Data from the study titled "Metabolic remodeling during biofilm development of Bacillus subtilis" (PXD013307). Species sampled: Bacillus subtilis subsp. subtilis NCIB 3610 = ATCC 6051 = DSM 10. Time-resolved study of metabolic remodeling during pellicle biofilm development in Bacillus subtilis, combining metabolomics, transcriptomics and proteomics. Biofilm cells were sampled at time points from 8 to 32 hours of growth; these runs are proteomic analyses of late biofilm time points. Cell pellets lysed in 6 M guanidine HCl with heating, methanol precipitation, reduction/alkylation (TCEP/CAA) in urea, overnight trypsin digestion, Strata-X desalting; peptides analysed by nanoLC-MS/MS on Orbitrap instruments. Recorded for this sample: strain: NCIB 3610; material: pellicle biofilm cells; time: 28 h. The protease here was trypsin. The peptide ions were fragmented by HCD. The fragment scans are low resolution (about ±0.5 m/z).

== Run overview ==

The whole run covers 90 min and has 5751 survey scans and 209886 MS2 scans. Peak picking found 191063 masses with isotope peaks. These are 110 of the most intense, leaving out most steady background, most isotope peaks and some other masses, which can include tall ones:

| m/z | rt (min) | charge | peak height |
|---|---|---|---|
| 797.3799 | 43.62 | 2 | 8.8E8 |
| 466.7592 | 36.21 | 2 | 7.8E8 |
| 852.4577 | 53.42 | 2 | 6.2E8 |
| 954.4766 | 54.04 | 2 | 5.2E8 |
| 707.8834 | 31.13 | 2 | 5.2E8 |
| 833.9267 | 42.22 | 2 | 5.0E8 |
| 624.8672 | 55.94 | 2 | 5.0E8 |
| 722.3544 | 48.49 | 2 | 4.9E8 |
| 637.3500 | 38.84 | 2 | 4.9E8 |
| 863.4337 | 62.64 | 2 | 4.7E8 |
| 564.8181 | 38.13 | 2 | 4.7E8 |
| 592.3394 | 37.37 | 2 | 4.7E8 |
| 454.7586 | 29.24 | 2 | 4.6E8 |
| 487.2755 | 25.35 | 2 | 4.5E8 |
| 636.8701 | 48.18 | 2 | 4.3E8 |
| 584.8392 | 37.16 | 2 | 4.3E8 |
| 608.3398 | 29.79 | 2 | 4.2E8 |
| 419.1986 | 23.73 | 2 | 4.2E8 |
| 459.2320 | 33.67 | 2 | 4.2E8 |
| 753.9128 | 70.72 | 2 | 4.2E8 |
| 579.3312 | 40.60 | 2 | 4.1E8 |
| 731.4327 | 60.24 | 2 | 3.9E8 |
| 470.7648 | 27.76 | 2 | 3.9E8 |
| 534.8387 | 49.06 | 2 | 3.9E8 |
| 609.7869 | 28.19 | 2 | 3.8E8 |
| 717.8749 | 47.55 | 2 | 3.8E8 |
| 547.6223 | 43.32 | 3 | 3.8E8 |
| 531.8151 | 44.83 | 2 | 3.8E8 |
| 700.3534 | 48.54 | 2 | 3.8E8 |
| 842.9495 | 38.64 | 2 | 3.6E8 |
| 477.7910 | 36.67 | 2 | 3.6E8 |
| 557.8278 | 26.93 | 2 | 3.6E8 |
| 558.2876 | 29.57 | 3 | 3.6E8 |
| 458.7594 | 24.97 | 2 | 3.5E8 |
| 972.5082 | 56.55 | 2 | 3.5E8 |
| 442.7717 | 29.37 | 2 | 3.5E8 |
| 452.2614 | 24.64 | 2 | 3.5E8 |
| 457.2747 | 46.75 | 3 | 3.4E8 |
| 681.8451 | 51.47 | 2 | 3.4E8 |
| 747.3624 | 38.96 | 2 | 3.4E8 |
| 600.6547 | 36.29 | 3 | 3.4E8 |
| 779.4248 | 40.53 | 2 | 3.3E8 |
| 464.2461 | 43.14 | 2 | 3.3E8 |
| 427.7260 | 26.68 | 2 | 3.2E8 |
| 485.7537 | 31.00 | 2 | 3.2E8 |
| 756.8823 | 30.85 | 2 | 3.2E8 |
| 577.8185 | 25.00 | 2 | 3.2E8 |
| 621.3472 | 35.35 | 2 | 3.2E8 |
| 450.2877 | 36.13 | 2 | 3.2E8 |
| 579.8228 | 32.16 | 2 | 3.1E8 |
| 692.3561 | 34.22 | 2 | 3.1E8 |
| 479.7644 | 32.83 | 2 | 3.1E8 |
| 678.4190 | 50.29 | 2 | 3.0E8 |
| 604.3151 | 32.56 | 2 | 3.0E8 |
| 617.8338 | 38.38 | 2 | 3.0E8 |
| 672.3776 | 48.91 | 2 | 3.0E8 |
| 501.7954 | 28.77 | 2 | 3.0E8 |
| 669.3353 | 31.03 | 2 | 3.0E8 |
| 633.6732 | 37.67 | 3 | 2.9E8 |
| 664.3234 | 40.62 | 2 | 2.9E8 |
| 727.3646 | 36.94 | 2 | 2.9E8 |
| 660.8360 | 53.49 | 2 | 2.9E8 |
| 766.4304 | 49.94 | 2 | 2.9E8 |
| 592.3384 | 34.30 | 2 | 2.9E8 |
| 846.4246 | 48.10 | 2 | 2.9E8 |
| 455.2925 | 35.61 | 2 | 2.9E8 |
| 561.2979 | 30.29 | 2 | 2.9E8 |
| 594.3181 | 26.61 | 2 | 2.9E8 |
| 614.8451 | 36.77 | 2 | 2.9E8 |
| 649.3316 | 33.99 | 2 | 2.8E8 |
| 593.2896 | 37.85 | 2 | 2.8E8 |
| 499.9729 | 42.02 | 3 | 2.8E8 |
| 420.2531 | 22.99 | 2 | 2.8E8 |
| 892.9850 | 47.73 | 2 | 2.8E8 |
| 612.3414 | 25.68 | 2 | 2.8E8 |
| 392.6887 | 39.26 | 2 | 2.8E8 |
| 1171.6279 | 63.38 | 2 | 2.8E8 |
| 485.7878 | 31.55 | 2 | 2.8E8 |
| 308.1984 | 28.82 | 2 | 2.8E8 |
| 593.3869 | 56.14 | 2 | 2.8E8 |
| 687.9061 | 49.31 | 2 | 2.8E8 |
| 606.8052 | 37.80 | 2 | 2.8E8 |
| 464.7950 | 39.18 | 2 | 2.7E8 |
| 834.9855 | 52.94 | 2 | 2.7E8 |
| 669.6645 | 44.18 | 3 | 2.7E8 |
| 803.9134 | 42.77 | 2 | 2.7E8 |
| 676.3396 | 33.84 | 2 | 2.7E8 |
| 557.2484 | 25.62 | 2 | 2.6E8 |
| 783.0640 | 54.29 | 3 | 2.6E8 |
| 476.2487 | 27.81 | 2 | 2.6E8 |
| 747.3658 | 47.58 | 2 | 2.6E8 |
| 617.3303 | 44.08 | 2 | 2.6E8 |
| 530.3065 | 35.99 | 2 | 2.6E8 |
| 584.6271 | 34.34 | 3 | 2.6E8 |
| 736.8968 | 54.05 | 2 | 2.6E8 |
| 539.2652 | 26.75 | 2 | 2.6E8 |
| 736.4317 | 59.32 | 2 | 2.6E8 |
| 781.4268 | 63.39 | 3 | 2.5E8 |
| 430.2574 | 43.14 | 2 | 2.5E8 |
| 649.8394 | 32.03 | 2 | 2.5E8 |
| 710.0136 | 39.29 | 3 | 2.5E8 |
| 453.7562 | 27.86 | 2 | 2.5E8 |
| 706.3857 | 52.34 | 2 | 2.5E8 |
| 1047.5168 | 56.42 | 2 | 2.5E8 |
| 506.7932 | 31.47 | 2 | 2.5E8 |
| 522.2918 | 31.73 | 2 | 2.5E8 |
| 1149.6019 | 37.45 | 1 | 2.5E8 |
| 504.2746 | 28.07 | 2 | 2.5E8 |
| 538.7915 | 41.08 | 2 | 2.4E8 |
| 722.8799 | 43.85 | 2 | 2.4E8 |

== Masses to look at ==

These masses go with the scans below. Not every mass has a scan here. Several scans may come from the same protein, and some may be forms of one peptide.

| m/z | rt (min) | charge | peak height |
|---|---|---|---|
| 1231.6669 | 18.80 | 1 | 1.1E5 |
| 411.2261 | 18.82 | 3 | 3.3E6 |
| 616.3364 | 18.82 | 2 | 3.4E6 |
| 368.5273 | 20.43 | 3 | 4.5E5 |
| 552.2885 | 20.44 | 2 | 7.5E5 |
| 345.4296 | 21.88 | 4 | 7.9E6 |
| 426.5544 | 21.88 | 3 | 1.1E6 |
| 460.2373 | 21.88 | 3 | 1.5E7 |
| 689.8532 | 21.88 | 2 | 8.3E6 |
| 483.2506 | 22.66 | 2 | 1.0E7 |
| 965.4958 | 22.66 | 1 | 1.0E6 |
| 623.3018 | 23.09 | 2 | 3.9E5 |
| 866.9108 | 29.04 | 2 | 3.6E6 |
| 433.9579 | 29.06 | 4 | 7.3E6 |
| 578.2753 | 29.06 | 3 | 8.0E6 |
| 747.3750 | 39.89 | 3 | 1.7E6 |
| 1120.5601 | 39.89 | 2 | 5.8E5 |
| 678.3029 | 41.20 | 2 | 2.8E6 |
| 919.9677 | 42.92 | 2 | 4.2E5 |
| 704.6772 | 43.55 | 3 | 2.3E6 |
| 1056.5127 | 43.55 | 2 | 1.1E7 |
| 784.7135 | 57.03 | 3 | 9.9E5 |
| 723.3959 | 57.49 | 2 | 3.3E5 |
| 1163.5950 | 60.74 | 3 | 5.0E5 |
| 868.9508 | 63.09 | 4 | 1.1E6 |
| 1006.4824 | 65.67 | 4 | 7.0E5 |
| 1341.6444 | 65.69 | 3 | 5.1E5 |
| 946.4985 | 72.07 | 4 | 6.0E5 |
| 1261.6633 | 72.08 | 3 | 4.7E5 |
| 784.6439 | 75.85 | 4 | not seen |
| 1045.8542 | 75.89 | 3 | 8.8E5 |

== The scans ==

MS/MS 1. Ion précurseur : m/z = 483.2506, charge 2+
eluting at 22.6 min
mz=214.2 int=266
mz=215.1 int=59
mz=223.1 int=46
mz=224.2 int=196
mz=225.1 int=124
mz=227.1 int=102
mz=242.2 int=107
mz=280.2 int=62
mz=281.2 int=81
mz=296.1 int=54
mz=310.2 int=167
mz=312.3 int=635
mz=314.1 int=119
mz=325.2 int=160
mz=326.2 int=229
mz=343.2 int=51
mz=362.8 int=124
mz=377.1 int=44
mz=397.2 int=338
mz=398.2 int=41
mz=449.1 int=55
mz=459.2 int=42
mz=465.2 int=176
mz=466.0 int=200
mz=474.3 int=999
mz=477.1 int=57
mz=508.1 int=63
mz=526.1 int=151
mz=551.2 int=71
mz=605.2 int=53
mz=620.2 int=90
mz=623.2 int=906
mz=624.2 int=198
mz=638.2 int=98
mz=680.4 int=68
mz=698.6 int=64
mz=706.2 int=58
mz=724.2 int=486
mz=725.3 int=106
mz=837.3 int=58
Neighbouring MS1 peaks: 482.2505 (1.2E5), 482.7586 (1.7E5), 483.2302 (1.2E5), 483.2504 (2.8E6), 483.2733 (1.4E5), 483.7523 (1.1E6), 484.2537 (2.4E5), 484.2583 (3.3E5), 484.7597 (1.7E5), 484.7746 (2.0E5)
Rank 1: QLTPESYK
Confidence: very strong
Competing matches: none
From: Glutamate-1-semialdehyde 2,1-aminomutase (hemL, P30949)
Fragment annotation:
y2 310.2
y3 397.2
y4 526.1
y5 623.2
y5^2 312.3
y6 724.2
y6^2 362.8
y7 837.3
b2 242.2
b3 343.2
y4-18 508.1
y5-18 605.2
y6-18 706.2
b2-18 224.2
b3-18 325.2
b3-17 326.2
b5-18 551.2
b6-18 638.2
a2 214.2
parent-18^2 474.3
y3+i 398.2
y5+i 624.2
y6+i 725.3

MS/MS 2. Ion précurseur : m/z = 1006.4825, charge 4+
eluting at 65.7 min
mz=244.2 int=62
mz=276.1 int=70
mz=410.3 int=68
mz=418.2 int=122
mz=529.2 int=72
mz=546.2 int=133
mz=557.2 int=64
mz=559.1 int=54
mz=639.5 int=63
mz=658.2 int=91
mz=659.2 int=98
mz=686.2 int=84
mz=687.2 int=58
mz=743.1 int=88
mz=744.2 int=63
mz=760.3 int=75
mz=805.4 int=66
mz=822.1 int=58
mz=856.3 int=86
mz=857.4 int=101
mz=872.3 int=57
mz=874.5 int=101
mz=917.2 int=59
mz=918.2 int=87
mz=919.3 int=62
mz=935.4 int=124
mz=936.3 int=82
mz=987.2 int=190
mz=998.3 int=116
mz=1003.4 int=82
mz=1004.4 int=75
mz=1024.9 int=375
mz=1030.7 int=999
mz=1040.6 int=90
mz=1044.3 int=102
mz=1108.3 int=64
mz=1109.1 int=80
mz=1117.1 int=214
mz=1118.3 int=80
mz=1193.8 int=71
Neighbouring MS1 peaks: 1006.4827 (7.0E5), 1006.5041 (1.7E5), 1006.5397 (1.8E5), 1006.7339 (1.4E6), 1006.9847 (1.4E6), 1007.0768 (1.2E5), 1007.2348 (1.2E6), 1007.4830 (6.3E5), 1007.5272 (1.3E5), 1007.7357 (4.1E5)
Rank 1: GM(ox)ANEGVFLPPSQFEGLFLSTAHTDEDIENTIQAAEK
Confidence: strong
Competing matches: none
From: Glutamate-1-semialdehyde 2,1-aminomutase (hemL, P30949)
Fragment annotation:
y4 418.2
y5 546.2
y6 659.2
y7 760.3
y8 874.5
y9 1003.4
y18^2 987.2
b9 935.4
y5-17 529.2
b6-17 559.1
b7-17 658.2
y15^2 or y8-17 857.4
y20^2 or y30^3 1117.1
b9+i 936.3

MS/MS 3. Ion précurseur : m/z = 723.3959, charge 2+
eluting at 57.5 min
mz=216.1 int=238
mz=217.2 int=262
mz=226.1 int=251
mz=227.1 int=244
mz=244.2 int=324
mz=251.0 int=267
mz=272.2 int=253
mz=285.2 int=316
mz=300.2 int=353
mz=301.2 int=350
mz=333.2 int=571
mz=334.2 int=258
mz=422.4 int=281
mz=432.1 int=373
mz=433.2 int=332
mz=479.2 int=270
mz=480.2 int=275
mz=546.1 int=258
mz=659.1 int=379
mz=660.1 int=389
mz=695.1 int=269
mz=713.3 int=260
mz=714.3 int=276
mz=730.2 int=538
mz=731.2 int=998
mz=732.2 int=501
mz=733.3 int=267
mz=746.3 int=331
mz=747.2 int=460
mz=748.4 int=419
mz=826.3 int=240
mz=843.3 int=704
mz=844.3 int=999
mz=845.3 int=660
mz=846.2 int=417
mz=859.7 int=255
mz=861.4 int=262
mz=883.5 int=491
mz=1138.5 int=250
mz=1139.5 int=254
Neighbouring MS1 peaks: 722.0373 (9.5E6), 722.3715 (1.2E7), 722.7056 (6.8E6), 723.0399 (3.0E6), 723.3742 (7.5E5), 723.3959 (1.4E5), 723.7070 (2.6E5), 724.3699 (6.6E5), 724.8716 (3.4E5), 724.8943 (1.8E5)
Rank 1: AVNFMGLLIENPK
Confidence: very strong
Competing matches: none
From: Motility protein B (motB, P28612)
Fragment annotation:
y2 244.2
y6 713.3
y7 826.3
y8 883.5
b3 285.2
b4 432.1
y2-18 226.1
b5-17 546.1
parent-18^2 714.3

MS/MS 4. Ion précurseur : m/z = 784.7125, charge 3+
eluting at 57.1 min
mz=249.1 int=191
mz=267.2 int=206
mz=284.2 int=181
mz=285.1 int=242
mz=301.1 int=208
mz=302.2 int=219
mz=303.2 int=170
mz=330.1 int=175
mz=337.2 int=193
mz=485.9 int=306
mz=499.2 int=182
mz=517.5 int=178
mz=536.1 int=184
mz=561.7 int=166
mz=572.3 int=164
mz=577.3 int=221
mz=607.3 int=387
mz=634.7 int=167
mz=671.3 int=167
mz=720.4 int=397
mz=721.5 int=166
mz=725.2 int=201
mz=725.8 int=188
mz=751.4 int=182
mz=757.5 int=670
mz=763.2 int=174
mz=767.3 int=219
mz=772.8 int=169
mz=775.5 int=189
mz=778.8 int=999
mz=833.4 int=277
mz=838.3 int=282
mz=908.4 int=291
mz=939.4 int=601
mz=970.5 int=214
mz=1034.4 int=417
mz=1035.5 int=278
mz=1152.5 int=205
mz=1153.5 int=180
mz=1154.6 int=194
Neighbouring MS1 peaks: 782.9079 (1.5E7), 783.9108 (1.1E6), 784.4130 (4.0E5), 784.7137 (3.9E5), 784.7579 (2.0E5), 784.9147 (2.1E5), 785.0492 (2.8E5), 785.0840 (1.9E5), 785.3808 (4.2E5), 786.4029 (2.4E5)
Rank 1: AGSM(ox)IGFFFTNEPVINYETAK
Confidence: strong
Competing matches: none
From: Glutamate-1-semialdehyde 2,1-aminomutase (hemL, P30949)
Fragment annotation:
y6 725.2
y7 838.3
y9 1034.4
y13^2 763.2
y16^2 939.4
b6^2 267.2
b14^2 757.5
y3-18 301.1
y3-17 302.2
parent-18^3 778.8
y9+i 1035.5

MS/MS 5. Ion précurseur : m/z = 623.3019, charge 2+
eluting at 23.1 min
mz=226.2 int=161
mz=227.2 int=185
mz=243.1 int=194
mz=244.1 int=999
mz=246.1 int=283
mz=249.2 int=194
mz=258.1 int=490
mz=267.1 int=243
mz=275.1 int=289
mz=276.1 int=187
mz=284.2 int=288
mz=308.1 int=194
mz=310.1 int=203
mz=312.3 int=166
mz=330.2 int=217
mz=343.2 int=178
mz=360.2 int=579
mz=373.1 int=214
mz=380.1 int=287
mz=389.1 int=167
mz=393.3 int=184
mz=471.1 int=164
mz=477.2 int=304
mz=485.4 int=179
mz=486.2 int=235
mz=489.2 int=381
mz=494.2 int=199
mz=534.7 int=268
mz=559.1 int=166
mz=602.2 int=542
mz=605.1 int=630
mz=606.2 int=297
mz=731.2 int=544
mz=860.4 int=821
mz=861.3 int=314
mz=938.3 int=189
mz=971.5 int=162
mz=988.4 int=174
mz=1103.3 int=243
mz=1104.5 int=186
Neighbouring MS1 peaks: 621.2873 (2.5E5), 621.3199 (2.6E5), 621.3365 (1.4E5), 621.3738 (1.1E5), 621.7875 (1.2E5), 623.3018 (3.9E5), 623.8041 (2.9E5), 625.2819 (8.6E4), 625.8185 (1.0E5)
Rank 1: AADQEELENVK
Confidence: very strong
Competing matches: none
From: Motility protein B (motB, P28612)
Fragment annotation:
y2 246.1
y3 360.2
y4 489.2
y5 602.2
y6 731.2
y7 860.4
y8 988.4
y9 1103.3
b3 258.1
y3-17 343.2
y4-18 471.1
y8-17 971.5
y7+i 861.3
y9+i 1104.5

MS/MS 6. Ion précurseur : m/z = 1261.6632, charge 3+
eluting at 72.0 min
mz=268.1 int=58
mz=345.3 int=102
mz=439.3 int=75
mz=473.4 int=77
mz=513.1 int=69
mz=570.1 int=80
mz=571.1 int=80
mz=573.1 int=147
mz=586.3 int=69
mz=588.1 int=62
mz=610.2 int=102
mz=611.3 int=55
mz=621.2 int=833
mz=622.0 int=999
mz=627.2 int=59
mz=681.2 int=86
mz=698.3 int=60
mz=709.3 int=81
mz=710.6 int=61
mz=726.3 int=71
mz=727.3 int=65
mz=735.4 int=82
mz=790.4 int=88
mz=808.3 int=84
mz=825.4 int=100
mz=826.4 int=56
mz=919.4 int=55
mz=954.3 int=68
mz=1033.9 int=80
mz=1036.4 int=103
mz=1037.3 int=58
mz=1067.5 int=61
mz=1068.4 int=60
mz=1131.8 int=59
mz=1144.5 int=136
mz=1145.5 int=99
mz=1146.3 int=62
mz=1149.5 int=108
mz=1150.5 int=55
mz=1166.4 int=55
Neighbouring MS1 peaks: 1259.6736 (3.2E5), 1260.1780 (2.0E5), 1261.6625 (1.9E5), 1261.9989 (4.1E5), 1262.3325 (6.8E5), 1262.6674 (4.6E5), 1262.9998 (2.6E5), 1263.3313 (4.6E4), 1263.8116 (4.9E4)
Rank 1: LAFQQFGEDIAGVIVEPVAGNMGVVPPQEGFLQGLR
Confidence: strong
Competing matches: none
From: Glutamate-1-semialdehyde 2,1-aminomutase (hemL, P30949)
Fragment annotation:
y3 345.3
y5 586.3
y7 790.4
y8 919.4
y10 1144.5
y11^2 621.2
b5 588.1
b6 735.4
b9 1036.4
b10 1149.5
b9+i 1037.3
y10+i 1145.5
b10+i 1150.5

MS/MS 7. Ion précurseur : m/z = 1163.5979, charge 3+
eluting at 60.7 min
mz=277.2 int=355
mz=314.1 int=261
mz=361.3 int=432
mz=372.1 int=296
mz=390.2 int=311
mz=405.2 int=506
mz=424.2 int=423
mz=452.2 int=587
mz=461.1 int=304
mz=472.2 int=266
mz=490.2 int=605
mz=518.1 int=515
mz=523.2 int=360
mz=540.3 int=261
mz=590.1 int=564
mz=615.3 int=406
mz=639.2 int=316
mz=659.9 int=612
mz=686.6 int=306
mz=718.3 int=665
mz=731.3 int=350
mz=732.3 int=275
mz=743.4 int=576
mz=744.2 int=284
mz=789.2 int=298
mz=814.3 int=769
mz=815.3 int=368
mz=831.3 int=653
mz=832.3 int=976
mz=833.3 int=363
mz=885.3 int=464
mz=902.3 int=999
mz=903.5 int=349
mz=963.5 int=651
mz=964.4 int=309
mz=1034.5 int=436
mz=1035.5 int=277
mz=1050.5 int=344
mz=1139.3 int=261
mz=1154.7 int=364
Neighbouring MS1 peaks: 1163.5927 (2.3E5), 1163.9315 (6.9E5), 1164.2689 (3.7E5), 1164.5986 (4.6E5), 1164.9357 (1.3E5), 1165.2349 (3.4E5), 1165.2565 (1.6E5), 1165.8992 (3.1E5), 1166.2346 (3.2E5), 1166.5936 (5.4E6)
Rank 1: AEIM(ox)EQIAPSGPIYQAGTLSGNPLAMTAGLETLK
Confidence: strong
Competing matches: none
From: Glutamate-1-semialdehyde 2,1-aminomutase (hemL, P30949)
Fragment annotation:
y3 361.3
y4 490.2
y7 731.3
y8 832.3
y9 963.5
y10 1034.5
b3 314.1
b4 461.1
b5 590.1
b6 718.3
b7 831.3
b8 902.3
y4-18 472.2
y8+i 833.3
b8+i 903.5
y9+i 964.4
y10+i 1035.5

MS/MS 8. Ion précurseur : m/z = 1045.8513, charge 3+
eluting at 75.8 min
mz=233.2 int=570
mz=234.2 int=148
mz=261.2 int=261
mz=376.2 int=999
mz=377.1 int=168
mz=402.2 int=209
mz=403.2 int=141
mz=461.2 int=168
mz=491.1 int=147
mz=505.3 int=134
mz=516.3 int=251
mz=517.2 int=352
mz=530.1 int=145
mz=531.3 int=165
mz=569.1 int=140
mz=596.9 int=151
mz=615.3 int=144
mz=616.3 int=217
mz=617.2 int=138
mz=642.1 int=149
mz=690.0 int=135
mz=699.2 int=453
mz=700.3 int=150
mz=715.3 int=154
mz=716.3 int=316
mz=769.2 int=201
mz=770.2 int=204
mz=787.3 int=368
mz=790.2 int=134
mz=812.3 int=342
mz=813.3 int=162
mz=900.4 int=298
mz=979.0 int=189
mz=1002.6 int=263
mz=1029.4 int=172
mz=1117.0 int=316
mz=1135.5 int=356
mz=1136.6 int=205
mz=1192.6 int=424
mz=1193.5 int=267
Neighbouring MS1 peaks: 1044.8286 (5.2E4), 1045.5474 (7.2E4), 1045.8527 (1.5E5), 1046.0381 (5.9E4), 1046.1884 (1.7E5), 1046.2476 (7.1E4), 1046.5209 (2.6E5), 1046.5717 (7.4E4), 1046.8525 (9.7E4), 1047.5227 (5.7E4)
Rank 1: IFDIDGNEYIDYVLSWGPLILGHTNDR
Confidence: strong
Competing matches: none
From: Glutamate-1-semialdehyde 2,1-aminomutase (hemL, P30949)
Fragment annotation:
y4 505.3
y5 642.1
y6 699.2
y7 812.3
y10 1135.5
y11 1192.6
y11^2 596.9
y12^2 690.0
y14^2 790.2
y19^2 1117.0
b2 261.2
b3 376.2
b13-18^2 770.2
a2 233.2
a4 461.2
b3+i 377.1
y6+i 700.3
y7+i 813.3
y10+i 1136.6
y11+i 1193.5

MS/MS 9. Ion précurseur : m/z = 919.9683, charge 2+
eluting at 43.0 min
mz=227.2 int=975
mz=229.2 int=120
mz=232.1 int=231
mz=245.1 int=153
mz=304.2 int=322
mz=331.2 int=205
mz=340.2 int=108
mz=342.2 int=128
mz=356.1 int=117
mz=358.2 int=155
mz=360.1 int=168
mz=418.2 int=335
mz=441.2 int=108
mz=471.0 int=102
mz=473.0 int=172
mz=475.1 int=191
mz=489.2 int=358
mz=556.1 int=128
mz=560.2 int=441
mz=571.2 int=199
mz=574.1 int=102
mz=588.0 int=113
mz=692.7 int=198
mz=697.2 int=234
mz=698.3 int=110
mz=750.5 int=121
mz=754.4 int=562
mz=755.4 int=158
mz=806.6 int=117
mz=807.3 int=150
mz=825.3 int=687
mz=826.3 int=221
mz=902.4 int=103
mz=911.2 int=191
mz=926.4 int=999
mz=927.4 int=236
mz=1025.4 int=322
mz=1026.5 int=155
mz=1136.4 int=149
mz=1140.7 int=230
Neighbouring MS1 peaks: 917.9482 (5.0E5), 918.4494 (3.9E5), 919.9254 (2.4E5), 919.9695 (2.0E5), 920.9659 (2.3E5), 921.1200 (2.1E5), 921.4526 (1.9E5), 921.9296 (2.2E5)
Rank 1: no reliable match

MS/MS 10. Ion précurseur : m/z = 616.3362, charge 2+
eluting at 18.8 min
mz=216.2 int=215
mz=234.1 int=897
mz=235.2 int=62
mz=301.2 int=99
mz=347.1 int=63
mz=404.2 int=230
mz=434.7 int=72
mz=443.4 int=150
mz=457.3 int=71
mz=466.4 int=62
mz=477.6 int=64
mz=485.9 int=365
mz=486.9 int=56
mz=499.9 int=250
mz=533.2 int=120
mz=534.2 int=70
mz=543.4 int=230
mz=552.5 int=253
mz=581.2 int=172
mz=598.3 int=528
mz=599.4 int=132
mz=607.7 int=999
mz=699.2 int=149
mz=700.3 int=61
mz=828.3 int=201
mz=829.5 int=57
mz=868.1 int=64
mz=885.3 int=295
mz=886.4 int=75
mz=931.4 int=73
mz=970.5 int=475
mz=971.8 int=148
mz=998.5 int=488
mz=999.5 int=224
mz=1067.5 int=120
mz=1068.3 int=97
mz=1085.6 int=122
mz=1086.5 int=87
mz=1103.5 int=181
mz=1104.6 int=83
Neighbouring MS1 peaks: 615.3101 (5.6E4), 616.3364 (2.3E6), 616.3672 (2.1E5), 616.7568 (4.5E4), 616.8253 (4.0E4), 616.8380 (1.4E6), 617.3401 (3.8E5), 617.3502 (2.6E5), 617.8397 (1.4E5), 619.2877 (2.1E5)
Rank 1: KGDRLEEGISK
Confidence: very strong
Competing matches: none
From: Glutamate-1-semialdehyde 2,1-aminomutase (hemL, P30949)
Fragment annotation:
y2 234.1
y3 347.1
y4 404.2
y5 533.2
y8 931.4
y8^2 466.4
y10 1103.5
y10^2 552.5
b3 301.2
b4 457.3
b6 699.2
b7 828.3
b8 885.3
b8^2 443.4
b9 998.5
b9^2 499.9
b10 1085.6
y2-18 216.2
b10-18 1067.5
a9 970.5
b10^2 or y10-18^2 543.4
parent-18^2 607.7
b6+i 700.3
b7+i 829.5
b8+i 886.4
b9+i 999.5
b10-18+i 1068.3
y10+i 1104.6

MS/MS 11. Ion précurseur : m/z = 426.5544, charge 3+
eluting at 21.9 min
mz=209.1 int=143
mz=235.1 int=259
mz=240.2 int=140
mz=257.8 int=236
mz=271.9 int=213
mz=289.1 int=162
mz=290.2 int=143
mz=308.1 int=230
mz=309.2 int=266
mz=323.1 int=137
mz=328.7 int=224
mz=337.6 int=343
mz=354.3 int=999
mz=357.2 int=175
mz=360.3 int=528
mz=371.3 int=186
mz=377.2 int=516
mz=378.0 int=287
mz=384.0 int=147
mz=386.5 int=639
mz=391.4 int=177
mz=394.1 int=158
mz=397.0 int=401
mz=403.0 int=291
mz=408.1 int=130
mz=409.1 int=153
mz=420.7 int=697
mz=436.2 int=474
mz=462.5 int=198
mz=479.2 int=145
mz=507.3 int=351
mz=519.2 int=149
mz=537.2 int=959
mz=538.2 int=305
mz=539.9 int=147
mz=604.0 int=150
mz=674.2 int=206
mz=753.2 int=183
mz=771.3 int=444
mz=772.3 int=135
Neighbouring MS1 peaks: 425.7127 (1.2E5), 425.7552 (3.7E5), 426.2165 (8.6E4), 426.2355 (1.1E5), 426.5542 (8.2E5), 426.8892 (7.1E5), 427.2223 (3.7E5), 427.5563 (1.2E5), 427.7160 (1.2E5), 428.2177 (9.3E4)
Rank 1: AGAHGIPHTFNR
Confidence: very strong
Competing matches: none
From: Glutamate-1-semialdehyde 2,1-aminomutase (hemL, P30949)
Fragment annotation:
y2 289.1
y3 436.2
y4 537.2
y5 674.2
y5^2 337.6
y6 771.3
y6^2 386.5
y9^2 539.9
y9^3 360.3
y11^2 604.0
b5 394.1
b6 507.3
b8^2 371.3
y4-18 519.2
parent-18^3 420.7
y4+i 538.2
y6+i 772.3

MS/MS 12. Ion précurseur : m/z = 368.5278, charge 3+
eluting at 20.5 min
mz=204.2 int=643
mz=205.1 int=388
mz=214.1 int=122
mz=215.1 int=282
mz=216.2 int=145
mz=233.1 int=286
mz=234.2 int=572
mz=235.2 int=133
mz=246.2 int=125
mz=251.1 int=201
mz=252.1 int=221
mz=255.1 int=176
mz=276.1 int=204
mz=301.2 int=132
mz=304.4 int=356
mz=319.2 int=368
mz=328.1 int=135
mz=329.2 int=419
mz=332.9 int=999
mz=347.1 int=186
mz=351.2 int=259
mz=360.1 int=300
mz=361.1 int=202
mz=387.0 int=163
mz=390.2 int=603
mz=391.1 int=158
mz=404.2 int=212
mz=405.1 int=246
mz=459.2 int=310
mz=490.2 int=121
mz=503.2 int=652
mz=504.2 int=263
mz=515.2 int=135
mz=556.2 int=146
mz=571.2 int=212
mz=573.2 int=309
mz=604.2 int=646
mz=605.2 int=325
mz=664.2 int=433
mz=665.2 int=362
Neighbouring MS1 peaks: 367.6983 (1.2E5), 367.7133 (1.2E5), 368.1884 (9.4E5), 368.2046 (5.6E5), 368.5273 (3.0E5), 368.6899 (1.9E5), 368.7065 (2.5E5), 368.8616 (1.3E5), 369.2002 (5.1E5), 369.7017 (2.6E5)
Relative to scan 10, this peptide measures about 128.10 Da lighter. The peaks in common include scan 10's y2, y3 and y4. Moved by the same mass: scan 10's b4 to 329.2 (b3 here), b6 to 571.2 (b5 here).
Rank 1: GDRLEEGISK
Confidence: very strong
Competing matches: none
From: Glutamate-1-semialdehyde 2,1-aminomutase (hemL, P30949)
Fragment annotation:
y2 234.2
y3 347.1
y4 404.2
b3 329.2
b5 571.2
b6^2 351.2
a3 301.2

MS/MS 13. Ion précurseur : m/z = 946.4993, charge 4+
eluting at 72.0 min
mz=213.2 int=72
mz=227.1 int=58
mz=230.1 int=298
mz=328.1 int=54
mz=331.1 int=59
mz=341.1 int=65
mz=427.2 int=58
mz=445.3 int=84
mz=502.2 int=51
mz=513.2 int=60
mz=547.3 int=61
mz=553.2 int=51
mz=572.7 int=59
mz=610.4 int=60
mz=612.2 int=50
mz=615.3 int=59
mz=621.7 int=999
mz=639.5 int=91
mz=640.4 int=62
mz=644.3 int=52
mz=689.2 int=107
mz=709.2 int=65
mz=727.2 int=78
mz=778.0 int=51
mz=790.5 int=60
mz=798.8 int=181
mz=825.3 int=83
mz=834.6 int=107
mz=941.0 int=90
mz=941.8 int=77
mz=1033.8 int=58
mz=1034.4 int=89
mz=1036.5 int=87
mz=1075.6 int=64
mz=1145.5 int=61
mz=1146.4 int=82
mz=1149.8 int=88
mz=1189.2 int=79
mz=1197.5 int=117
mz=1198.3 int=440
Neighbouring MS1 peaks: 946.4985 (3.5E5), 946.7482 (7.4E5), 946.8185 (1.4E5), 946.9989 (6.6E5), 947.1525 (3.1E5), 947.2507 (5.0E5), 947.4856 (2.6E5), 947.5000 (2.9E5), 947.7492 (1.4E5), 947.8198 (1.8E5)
The same neutral mass as scan 6, in a different charge state and at about the same time. Shared peaks include that scan's b9, b10, y7 and y11^2.
Rank 1: LAFQQFGEDIAGVIVEPVAGNMGVVPPQEGFLQGLR
Confidence: weak
Competing matches: none
From: Glutamate-1-semialdehyde 2,1-aminomutase (hemL, P30949), if the peptide is right
Fragment annotation:
y7 790.5
y11^2 621.7
y20^2 1033.8
b9 1036.5
b10 1149.8
b12^2 639.5
b13^2 689.2

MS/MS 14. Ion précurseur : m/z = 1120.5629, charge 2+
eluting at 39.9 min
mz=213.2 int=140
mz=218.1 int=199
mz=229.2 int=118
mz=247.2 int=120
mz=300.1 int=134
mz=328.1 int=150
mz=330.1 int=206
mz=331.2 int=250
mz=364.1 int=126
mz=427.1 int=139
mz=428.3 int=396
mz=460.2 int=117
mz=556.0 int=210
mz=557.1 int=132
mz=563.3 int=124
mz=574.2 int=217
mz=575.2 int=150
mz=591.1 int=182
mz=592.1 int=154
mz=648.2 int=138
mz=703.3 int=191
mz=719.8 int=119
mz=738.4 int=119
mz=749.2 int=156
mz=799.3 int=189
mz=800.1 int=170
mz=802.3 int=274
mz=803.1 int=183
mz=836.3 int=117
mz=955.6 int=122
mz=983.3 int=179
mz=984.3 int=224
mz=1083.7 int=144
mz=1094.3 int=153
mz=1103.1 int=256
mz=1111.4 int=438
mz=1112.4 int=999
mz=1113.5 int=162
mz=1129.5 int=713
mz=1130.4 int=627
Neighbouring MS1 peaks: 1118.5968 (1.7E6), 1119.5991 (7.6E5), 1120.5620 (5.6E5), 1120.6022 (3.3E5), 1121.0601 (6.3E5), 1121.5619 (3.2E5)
Rank 1: KVAEYGTSFGAPTEVENELAK
Confidence: very strong
Competing matches: none
From: Glutamate-1-semialdehyde 2,1-aminomutase (hemL, P30949)
Fragment annotation:
y2 218.1
y3 331.2
y4 460.2
y6 703.3
y7 802.3
y10 1129.5
b4 428.3
b5 591.1
b6 648.2
b7 749.2
b8 836.3
b9 983.3
b14^2 719.8
b11-17 1094.3
a5 563.3
y5 or b5-17 574.2
y7+i 803.1
y10+i 1130.4

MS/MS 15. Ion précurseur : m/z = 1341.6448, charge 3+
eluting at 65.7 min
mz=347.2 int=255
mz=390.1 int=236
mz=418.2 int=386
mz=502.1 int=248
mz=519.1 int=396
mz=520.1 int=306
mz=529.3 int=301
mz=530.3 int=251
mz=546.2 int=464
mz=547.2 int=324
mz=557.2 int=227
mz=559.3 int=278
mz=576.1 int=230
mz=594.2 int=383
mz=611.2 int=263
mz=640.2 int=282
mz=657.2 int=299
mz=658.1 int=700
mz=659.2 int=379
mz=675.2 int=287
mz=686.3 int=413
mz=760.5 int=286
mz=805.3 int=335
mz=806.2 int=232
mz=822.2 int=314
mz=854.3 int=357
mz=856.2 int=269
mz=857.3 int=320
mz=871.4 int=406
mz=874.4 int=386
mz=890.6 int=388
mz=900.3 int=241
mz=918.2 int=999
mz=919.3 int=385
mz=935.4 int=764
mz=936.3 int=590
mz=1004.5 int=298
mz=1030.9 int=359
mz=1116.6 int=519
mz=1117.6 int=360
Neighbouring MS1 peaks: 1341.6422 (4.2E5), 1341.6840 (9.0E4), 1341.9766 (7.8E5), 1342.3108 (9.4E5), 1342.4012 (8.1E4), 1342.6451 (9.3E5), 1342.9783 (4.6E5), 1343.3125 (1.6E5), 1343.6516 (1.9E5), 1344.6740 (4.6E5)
The same neutral mass as scan 2, in a different charge state and at about the same time. The peaks in common include scan 2's b9, y4, y5, y7 and y8.
Rank 1: GM(ox)ANEGVFLPPSQFEGLFLSTAHTDEDIENTIQAAEK
Confidence: strong
Competing matches: none
From: Glutamate-1-semialdehyde 2,1-aminomutase (hemL, P30949)
Fragment annotation:
y3 347.2
y4 418.2
y5 546.2
y7 760.5
y8 874.4
y10 1116.6
b4 390.1
b5 519.1
b6 576.1
b7 675.2
b8 822.2
b9 935.4
b5-17 502.1
b7-18 657.2
b8-17 805.3
a10 1004.5
y10^2 or b6-17 559.3
y15^2 or y8-17 857.3
y10+i 1117.6

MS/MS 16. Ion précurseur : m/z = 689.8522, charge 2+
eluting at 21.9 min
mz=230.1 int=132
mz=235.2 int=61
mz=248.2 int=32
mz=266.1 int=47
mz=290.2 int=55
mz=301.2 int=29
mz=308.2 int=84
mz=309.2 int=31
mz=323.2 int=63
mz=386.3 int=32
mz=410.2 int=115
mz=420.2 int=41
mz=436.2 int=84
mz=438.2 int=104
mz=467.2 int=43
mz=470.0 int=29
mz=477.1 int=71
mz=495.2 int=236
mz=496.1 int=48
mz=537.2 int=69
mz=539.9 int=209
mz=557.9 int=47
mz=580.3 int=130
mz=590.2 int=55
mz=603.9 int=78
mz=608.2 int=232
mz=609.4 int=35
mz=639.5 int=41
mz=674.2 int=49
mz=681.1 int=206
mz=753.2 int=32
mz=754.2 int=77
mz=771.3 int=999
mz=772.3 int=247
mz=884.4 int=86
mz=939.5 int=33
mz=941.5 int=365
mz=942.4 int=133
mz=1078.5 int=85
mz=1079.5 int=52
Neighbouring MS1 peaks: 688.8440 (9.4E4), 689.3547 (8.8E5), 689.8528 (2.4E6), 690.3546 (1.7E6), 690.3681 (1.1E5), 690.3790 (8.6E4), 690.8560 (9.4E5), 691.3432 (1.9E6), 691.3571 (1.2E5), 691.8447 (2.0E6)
Against scan 11, the neutral mass is about 101.05 Da heavier. The two peak together, so the shorter may have broken off the longer in the ion source. Recurring here: scan 11's y3, y4, y5, y6, y6^2, y9^2 and y11^2. Shifted by that mass: that scan's b5 to 495.2 (b6 here), b6 to 608.2 (b7 here).
Rank 1: TAGAHGIPHTFNR
Confidence: very strong
Competing matches: none
From: Glutamate-1-semialdehyde 2,1-aminomutase (hemL, P30949)
Fragment annotation:
y3 436.2
y4 537.2
y5 674.2
y6 771.3
y6^2 386.3
y7 884.4
y8 941.5
y9 1078.5
y9^2 539.9
y11^2 603.9
y12^2 639.5
b3 230.1
b4 301.2
b5 438.2
b6 495.2
b7 608.2
y6-17 754.2
b5-18 420.2
b6-18 477.1
b7-18 590.2
a5 410.2
a6 467.2
a7 580.3
parent-18^2 681.1
b6+i 496.1
b7+i 609.4
y6+i 772.3
y8+i 942.4
y9+i 1079.5

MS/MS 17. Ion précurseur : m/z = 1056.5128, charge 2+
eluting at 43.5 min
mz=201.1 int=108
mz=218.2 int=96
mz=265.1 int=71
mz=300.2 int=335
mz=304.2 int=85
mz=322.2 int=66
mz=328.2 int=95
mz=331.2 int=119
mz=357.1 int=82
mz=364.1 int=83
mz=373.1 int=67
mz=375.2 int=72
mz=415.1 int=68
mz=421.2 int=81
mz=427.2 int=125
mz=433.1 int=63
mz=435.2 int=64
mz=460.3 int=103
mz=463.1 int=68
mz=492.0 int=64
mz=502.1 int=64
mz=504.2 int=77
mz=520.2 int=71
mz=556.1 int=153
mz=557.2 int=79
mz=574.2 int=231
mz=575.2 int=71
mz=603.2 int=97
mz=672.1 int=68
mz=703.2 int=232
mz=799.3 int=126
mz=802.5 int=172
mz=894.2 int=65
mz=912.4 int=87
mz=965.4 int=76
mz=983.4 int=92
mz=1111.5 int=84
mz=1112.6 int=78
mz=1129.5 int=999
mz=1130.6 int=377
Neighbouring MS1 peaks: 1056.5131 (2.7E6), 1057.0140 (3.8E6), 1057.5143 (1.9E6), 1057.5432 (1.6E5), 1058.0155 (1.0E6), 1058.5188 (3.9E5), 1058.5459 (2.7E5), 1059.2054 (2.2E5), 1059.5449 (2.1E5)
Compared with scan 14, the neutral mass is about 128.10 Da lighter. Shared peaks include that scan's y2, y3, y4, y7 and y10. Moved by the same mass: scan 14's b4 to 300.2 (b3 here), b5 to 463.1 (b4 here), b6 to 520.2 (b5 here).
Rank 1: VAEYGTSFGAPTEVENELAK
Confidence: very strong
Competing matches: none
From: Glutamate-1-semialdehyde 2,1-aminomutase (hemL, P30949)
Fragment annotation:
y2 218.2
y3 331.2
y4 460.3
y5 574.2
y7 802.5
y10 1129.5
b3 300.2
b4 463.1
b5 520.2
b9 912.4
b10 983.4
y2-17 201.1
y10-18 1111.5
b5-18 502.1
b6-18 603.2
b10-18 965.4
a4 435.2
y6 or y13^2 703.2
y5+i 575.2
y10+i 1130.6

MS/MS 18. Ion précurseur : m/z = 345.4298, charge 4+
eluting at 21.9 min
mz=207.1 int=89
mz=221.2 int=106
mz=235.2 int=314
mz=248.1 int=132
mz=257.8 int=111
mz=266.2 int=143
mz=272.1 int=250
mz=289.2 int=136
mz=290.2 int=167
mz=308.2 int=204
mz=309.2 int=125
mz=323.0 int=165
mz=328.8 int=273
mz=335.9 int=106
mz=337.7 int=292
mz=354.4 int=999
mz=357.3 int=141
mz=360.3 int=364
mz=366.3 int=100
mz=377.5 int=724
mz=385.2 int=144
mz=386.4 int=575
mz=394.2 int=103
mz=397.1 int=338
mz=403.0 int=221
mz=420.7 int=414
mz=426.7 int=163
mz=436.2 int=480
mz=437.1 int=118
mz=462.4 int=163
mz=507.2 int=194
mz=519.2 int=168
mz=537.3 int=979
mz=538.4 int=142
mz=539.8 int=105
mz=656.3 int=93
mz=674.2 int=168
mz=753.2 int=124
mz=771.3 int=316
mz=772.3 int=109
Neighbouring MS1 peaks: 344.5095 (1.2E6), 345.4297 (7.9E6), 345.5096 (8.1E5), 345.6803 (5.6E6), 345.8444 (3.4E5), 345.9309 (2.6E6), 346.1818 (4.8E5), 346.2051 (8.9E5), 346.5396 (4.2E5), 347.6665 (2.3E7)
Same neutral mass as scan 16, in a different charge state and at about the same time. Shared peaks include that scan's y3, y4, y5, y6, y6^2 and y9^2.
Rank 1: TAGAHGIPHTFNR
Confidence: very strong
Competing matches: none
From: Glutamate-1-semialdehyde 2,1-aminomutase (hemL, P30949)
Fragment annotation:
y2 289.2
y3 436.2
y4 537.3
y5 674.2
y5^2 337.7
y6 771.3
y6^2 386.4
y9^2 539.8
y9^3 360.3
y11^3 403.0
y12^3 426.7
b6^2 248.1
y2-17 272.1
y4-18 519.2
y5-18 656.3
y3+i 437.1
y4+i 538.4
y6+i 772.3

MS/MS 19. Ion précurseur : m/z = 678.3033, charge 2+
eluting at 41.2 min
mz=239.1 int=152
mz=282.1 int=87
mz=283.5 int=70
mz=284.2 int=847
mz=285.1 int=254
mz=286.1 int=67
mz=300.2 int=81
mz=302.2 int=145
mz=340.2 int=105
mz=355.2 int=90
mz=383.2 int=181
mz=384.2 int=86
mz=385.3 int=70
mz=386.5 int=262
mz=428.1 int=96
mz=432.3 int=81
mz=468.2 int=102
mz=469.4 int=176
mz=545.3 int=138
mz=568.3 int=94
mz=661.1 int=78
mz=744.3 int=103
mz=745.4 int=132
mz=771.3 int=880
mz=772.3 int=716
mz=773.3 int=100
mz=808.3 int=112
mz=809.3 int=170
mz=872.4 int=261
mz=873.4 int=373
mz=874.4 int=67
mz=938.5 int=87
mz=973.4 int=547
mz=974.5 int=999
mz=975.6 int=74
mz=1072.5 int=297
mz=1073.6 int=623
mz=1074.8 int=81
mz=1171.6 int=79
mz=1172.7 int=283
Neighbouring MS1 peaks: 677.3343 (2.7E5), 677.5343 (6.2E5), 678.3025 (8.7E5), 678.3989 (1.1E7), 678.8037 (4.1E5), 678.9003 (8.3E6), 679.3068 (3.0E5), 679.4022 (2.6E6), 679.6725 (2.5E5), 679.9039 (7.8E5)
Rank 1: SVDMDPIFM(ox)ER
Confidence: weak
Competing matches: none
From: Glutamate-1-semialdehyde 2,1-aminomutase (hemL, P30949), if the peptide is right
Fragment annotation:
y6 808.3
b3 302.2
b3-18 284.2

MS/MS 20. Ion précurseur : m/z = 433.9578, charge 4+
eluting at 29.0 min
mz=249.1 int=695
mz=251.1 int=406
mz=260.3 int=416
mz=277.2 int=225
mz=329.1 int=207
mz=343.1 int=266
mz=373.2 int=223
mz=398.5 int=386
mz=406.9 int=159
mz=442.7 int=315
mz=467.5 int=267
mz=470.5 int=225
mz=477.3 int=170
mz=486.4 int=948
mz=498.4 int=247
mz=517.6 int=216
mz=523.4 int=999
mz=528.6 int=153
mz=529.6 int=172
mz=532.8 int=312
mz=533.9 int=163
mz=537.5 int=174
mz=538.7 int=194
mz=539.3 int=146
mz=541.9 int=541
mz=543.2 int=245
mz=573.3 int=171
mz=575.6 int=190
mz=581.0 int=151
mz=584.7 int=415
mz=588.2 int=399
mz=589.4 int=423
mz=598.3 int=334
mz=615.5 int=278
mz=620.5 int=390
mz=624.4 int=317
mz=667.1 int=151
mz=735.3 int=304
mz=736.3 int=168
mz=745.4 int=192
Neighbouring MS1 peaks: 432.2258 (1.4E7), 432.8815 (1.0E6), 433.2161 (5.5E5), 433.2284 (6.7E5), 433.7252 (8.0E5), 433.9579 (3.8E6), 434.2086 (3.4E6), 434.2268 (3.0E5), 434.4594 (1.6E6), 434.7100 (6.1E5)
Rank 1: FEGC(cam)YHGHGDSLLIK
Confidence: very strong
Competing matches: none
From: Glutamate-1-semialdehyde 2,1-aminomutase (hemL, P30949)
Fragment annotation:
y2 260.3
y4 486.4
y5 573.3
y7 745.4
y9^2 470.5
y10^2 538.7
y11^2 620.5
y12^3 467.5
b2 277.2
b9^2 523.4
b10^2 581.0
b11^2 624.4
b11-18^2 615.5
a2 249.1
y3 or y7^2 373.2

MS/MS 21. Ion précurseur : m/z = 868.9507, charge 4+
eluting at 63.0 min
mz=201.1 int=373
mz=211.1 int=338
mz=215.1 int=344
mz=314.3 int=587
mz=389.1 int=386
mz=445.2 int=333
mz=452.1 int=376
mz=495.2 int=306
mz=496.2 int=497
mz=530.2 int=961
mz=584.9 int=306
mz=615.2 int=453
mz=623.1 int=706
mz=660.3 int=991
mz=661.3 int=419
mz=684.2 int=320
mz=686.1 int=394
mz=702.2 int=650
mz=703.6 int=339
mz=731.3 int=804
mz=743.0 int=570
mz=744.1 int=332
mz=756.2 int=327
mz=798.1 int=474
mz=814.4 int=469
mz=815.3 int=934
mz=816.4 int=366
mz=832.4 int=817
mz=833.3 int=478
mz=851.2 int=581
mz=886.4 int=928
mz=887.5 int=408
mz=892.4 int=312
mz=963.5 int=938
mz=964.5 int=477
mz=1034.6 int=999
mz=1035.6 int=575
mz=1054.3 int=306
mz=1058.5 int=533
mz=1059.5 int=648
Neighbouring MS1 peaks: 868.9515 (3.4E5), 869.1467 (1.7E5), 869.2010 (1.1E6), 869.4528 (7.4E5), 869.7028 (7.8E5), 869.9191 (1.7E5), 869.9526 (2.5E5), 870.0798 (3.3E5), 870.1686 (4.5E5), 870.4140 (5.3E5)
Relative to scan 7, the neutral mass is about 16.00 Da lighter. Shared peaks include that scan's y7, y8, y9 and y10. Moved by the same mass: that scan's b4 to 445.2, b6 to 702.2, b7 to 815.3, b8 to 886.4.
Rank 1: AEIMEQIAPSGPIYQAGTLSGNPLAMTAGLETLK
Confidence: strong
Competing matches: none
From: Glutamate-1-semialdehyde 2,1-aminomutase (hemL, P30949)
Fragment annotation:
y6 660.3
y7 731.3
y8 832.4
y9 963.5
y10 1034.6
b2 201.1
b4 445.2
b6 702.2
b7 815.3
b8 886.4
b21^2 1058.5
b6-18 684.2
y6+i 661.3
b7+i 816.4
y8+i 833.3
y9+i 964.5
y10+i 1035.6

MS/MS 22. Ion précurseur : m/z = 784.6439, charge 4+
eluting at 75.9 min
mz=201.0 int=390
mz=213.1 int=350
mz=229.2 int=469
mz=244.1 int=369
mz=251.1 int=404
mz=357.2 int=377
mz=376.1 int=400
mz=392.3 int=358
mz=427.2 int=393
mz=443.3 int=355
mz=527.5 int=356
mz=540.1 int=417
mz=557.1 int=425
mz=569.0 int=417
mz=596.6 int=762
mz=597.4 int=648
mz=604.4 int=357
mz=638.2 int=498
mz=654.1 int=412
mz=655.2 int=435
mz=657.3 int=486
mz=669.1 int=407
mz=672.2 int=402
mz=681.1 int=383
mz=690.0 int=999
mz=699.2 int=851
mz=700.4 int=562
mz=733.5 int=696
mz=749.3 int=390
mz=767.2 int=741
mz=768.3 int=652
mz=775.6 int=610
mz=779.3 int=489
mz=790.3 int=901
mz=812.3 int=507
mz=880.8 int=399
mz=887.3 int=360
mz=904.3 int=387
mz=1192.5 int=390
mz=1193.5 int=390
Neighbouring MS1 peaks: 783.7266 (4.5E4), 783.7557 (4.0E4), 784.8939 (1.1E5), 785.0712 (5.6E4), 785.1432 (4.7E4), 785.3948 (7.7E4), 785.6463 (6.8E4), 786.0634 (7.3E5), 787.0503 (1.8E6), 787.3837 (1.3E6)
Same neutral mass as scan 8, in a different charge state and at about the same time. Recurring here: that scan's b3, y6, y7, y11 and y14^2.
Rank 1: IFDIDGNEYIDYVLSWGPLILGHTNDR
Confidence: strong
Competing matches: none
From: Glutamate-1-semialdehyde 2,1-aminomutase (hemL, P30949)
Fragment annotation:
y6 699.2
y7 812.3
y11 1192.5
y13^2 733.5
y14^2 790.3
b3 376.1
b5 604.4
b8 904.3
b13^2 779.3

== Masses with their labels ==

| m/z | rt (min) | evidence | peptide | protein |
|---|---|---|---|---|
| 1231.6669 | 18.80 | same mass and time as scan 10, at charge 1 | KGDRLEEGISK | hemL |
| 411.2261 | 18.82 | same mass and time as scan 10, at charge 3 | KGDRLEEGISK | hemL |
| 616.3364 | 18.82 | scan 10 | KGDRLEEGISK | hemL |
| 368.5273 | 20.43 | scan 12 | GDRLEEGISK | hemL |
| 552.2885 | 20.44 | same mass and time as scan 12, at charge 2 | GDRLEEGISK | hemL |
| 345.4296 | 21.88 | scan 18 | TAGAHGIPHTFNR | hemL |
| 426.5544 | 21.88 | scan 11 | AGAHGIPHTFNR | hemL |
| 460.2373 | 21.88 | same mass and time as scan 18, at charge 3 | TAGAHGIPHTFNR | hemL |
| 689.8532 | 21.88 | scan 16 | TAGAHGIPHTFNR | hemL |
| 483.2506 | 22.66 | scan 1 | QLTPESYK | hemL |
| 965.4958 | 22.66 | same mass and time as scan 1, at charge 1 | QLTPESYK | hemL |
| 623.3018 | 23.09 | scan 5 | AADQEELENVK | motB |
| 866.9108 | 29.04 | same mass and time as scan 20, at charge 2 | FEGC(cam)YHGHGDSLLIK | hemL |
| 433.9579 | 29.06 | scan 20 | FEGC(cam)YHGHGDSLLIK | hemL |
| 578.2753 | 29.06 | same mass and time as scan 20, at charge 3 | FEGC(cam)YHGHGDSLLIK | hemL |
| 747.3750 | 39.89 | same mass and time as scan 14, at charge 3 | KVAEYGTSFGAPTEVENELAK | hemL |
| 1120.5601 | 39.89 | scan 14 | KVAEYGTSFGAPTEVENELAK | hemL |
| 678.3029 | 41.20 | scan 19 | SVDMDPIFM(ox)ER (uncertain) | hemL, if the peptide is right |
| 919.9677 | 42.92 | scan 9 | unknown | - |
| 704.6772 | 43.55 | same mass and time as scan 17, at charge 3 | VAEYGTSFGAPTEVENELAK | hemL |
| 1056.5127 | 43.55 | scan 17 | VAEYGTSFGAPTEVENELAK | hemL |
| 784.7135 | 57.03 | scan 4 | AGSM(ox)IGFFFTNEPVINYETAK | hemL |
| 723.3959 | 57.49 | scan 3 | AVNFMGLLIENPK | motB |
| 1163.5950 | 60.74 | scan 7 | AEIM(ox)EQIAPSGPIYQAGTLSGNPLAMTAGLETLK | hemL |
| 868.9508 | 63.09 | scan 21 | AEIMEQIAPSGPIYQAGTLSGNPLAMTAGLETLK | hemL |
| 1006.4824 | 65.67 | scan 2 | GM(ox)ANEGVFLPPSQFEGLFLSTAHTDEDIENTIQAAEK | hemL |
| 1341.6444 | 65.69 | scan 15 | GM(ox)ANEGVFLPPSQFEGLFLSTAHTDEDIENTIQAAEK | hemL |
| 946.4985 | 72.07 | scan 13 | LAFQQFGEDIAGVIVEPVAGNMGVVPPQEGFLQGLR (uncertain) | hemL, if the peptide is right |
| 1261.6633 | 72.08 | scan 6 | LAFQQFGEDIAGVIVEPVAGNMGVVPPQEGFLQGLR | hemL |
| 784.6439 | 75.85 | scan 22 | IFDIDGNEYIDYVLSWGPLILGHTNDR | hemL |
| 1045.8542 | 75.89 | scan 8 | IFDIDGNEYIDYVLSWGPLILGHTNDR | hemL |

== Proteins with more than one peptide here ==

- Scans 1, 2, 4, 6, 7, 8, 10, 11, 12, 14, 15, 16, 17, 18, 20, 21 and 22: 13 peptides of Glutamate-1-semialdehyde 2,1-aminomutase (hemL, P30949). These scans cover residues 47-73, 80-100, 141-155, 192-227, 283-324, 329-373 and 386-422 of its 430 residues. Scans 13 and 19 may belong here too.
- Scans 3 and 5: 2 peptides of Motility protein B (motB, P28612). These scans cover residues 100-110 and 202-214 of its 261 residues.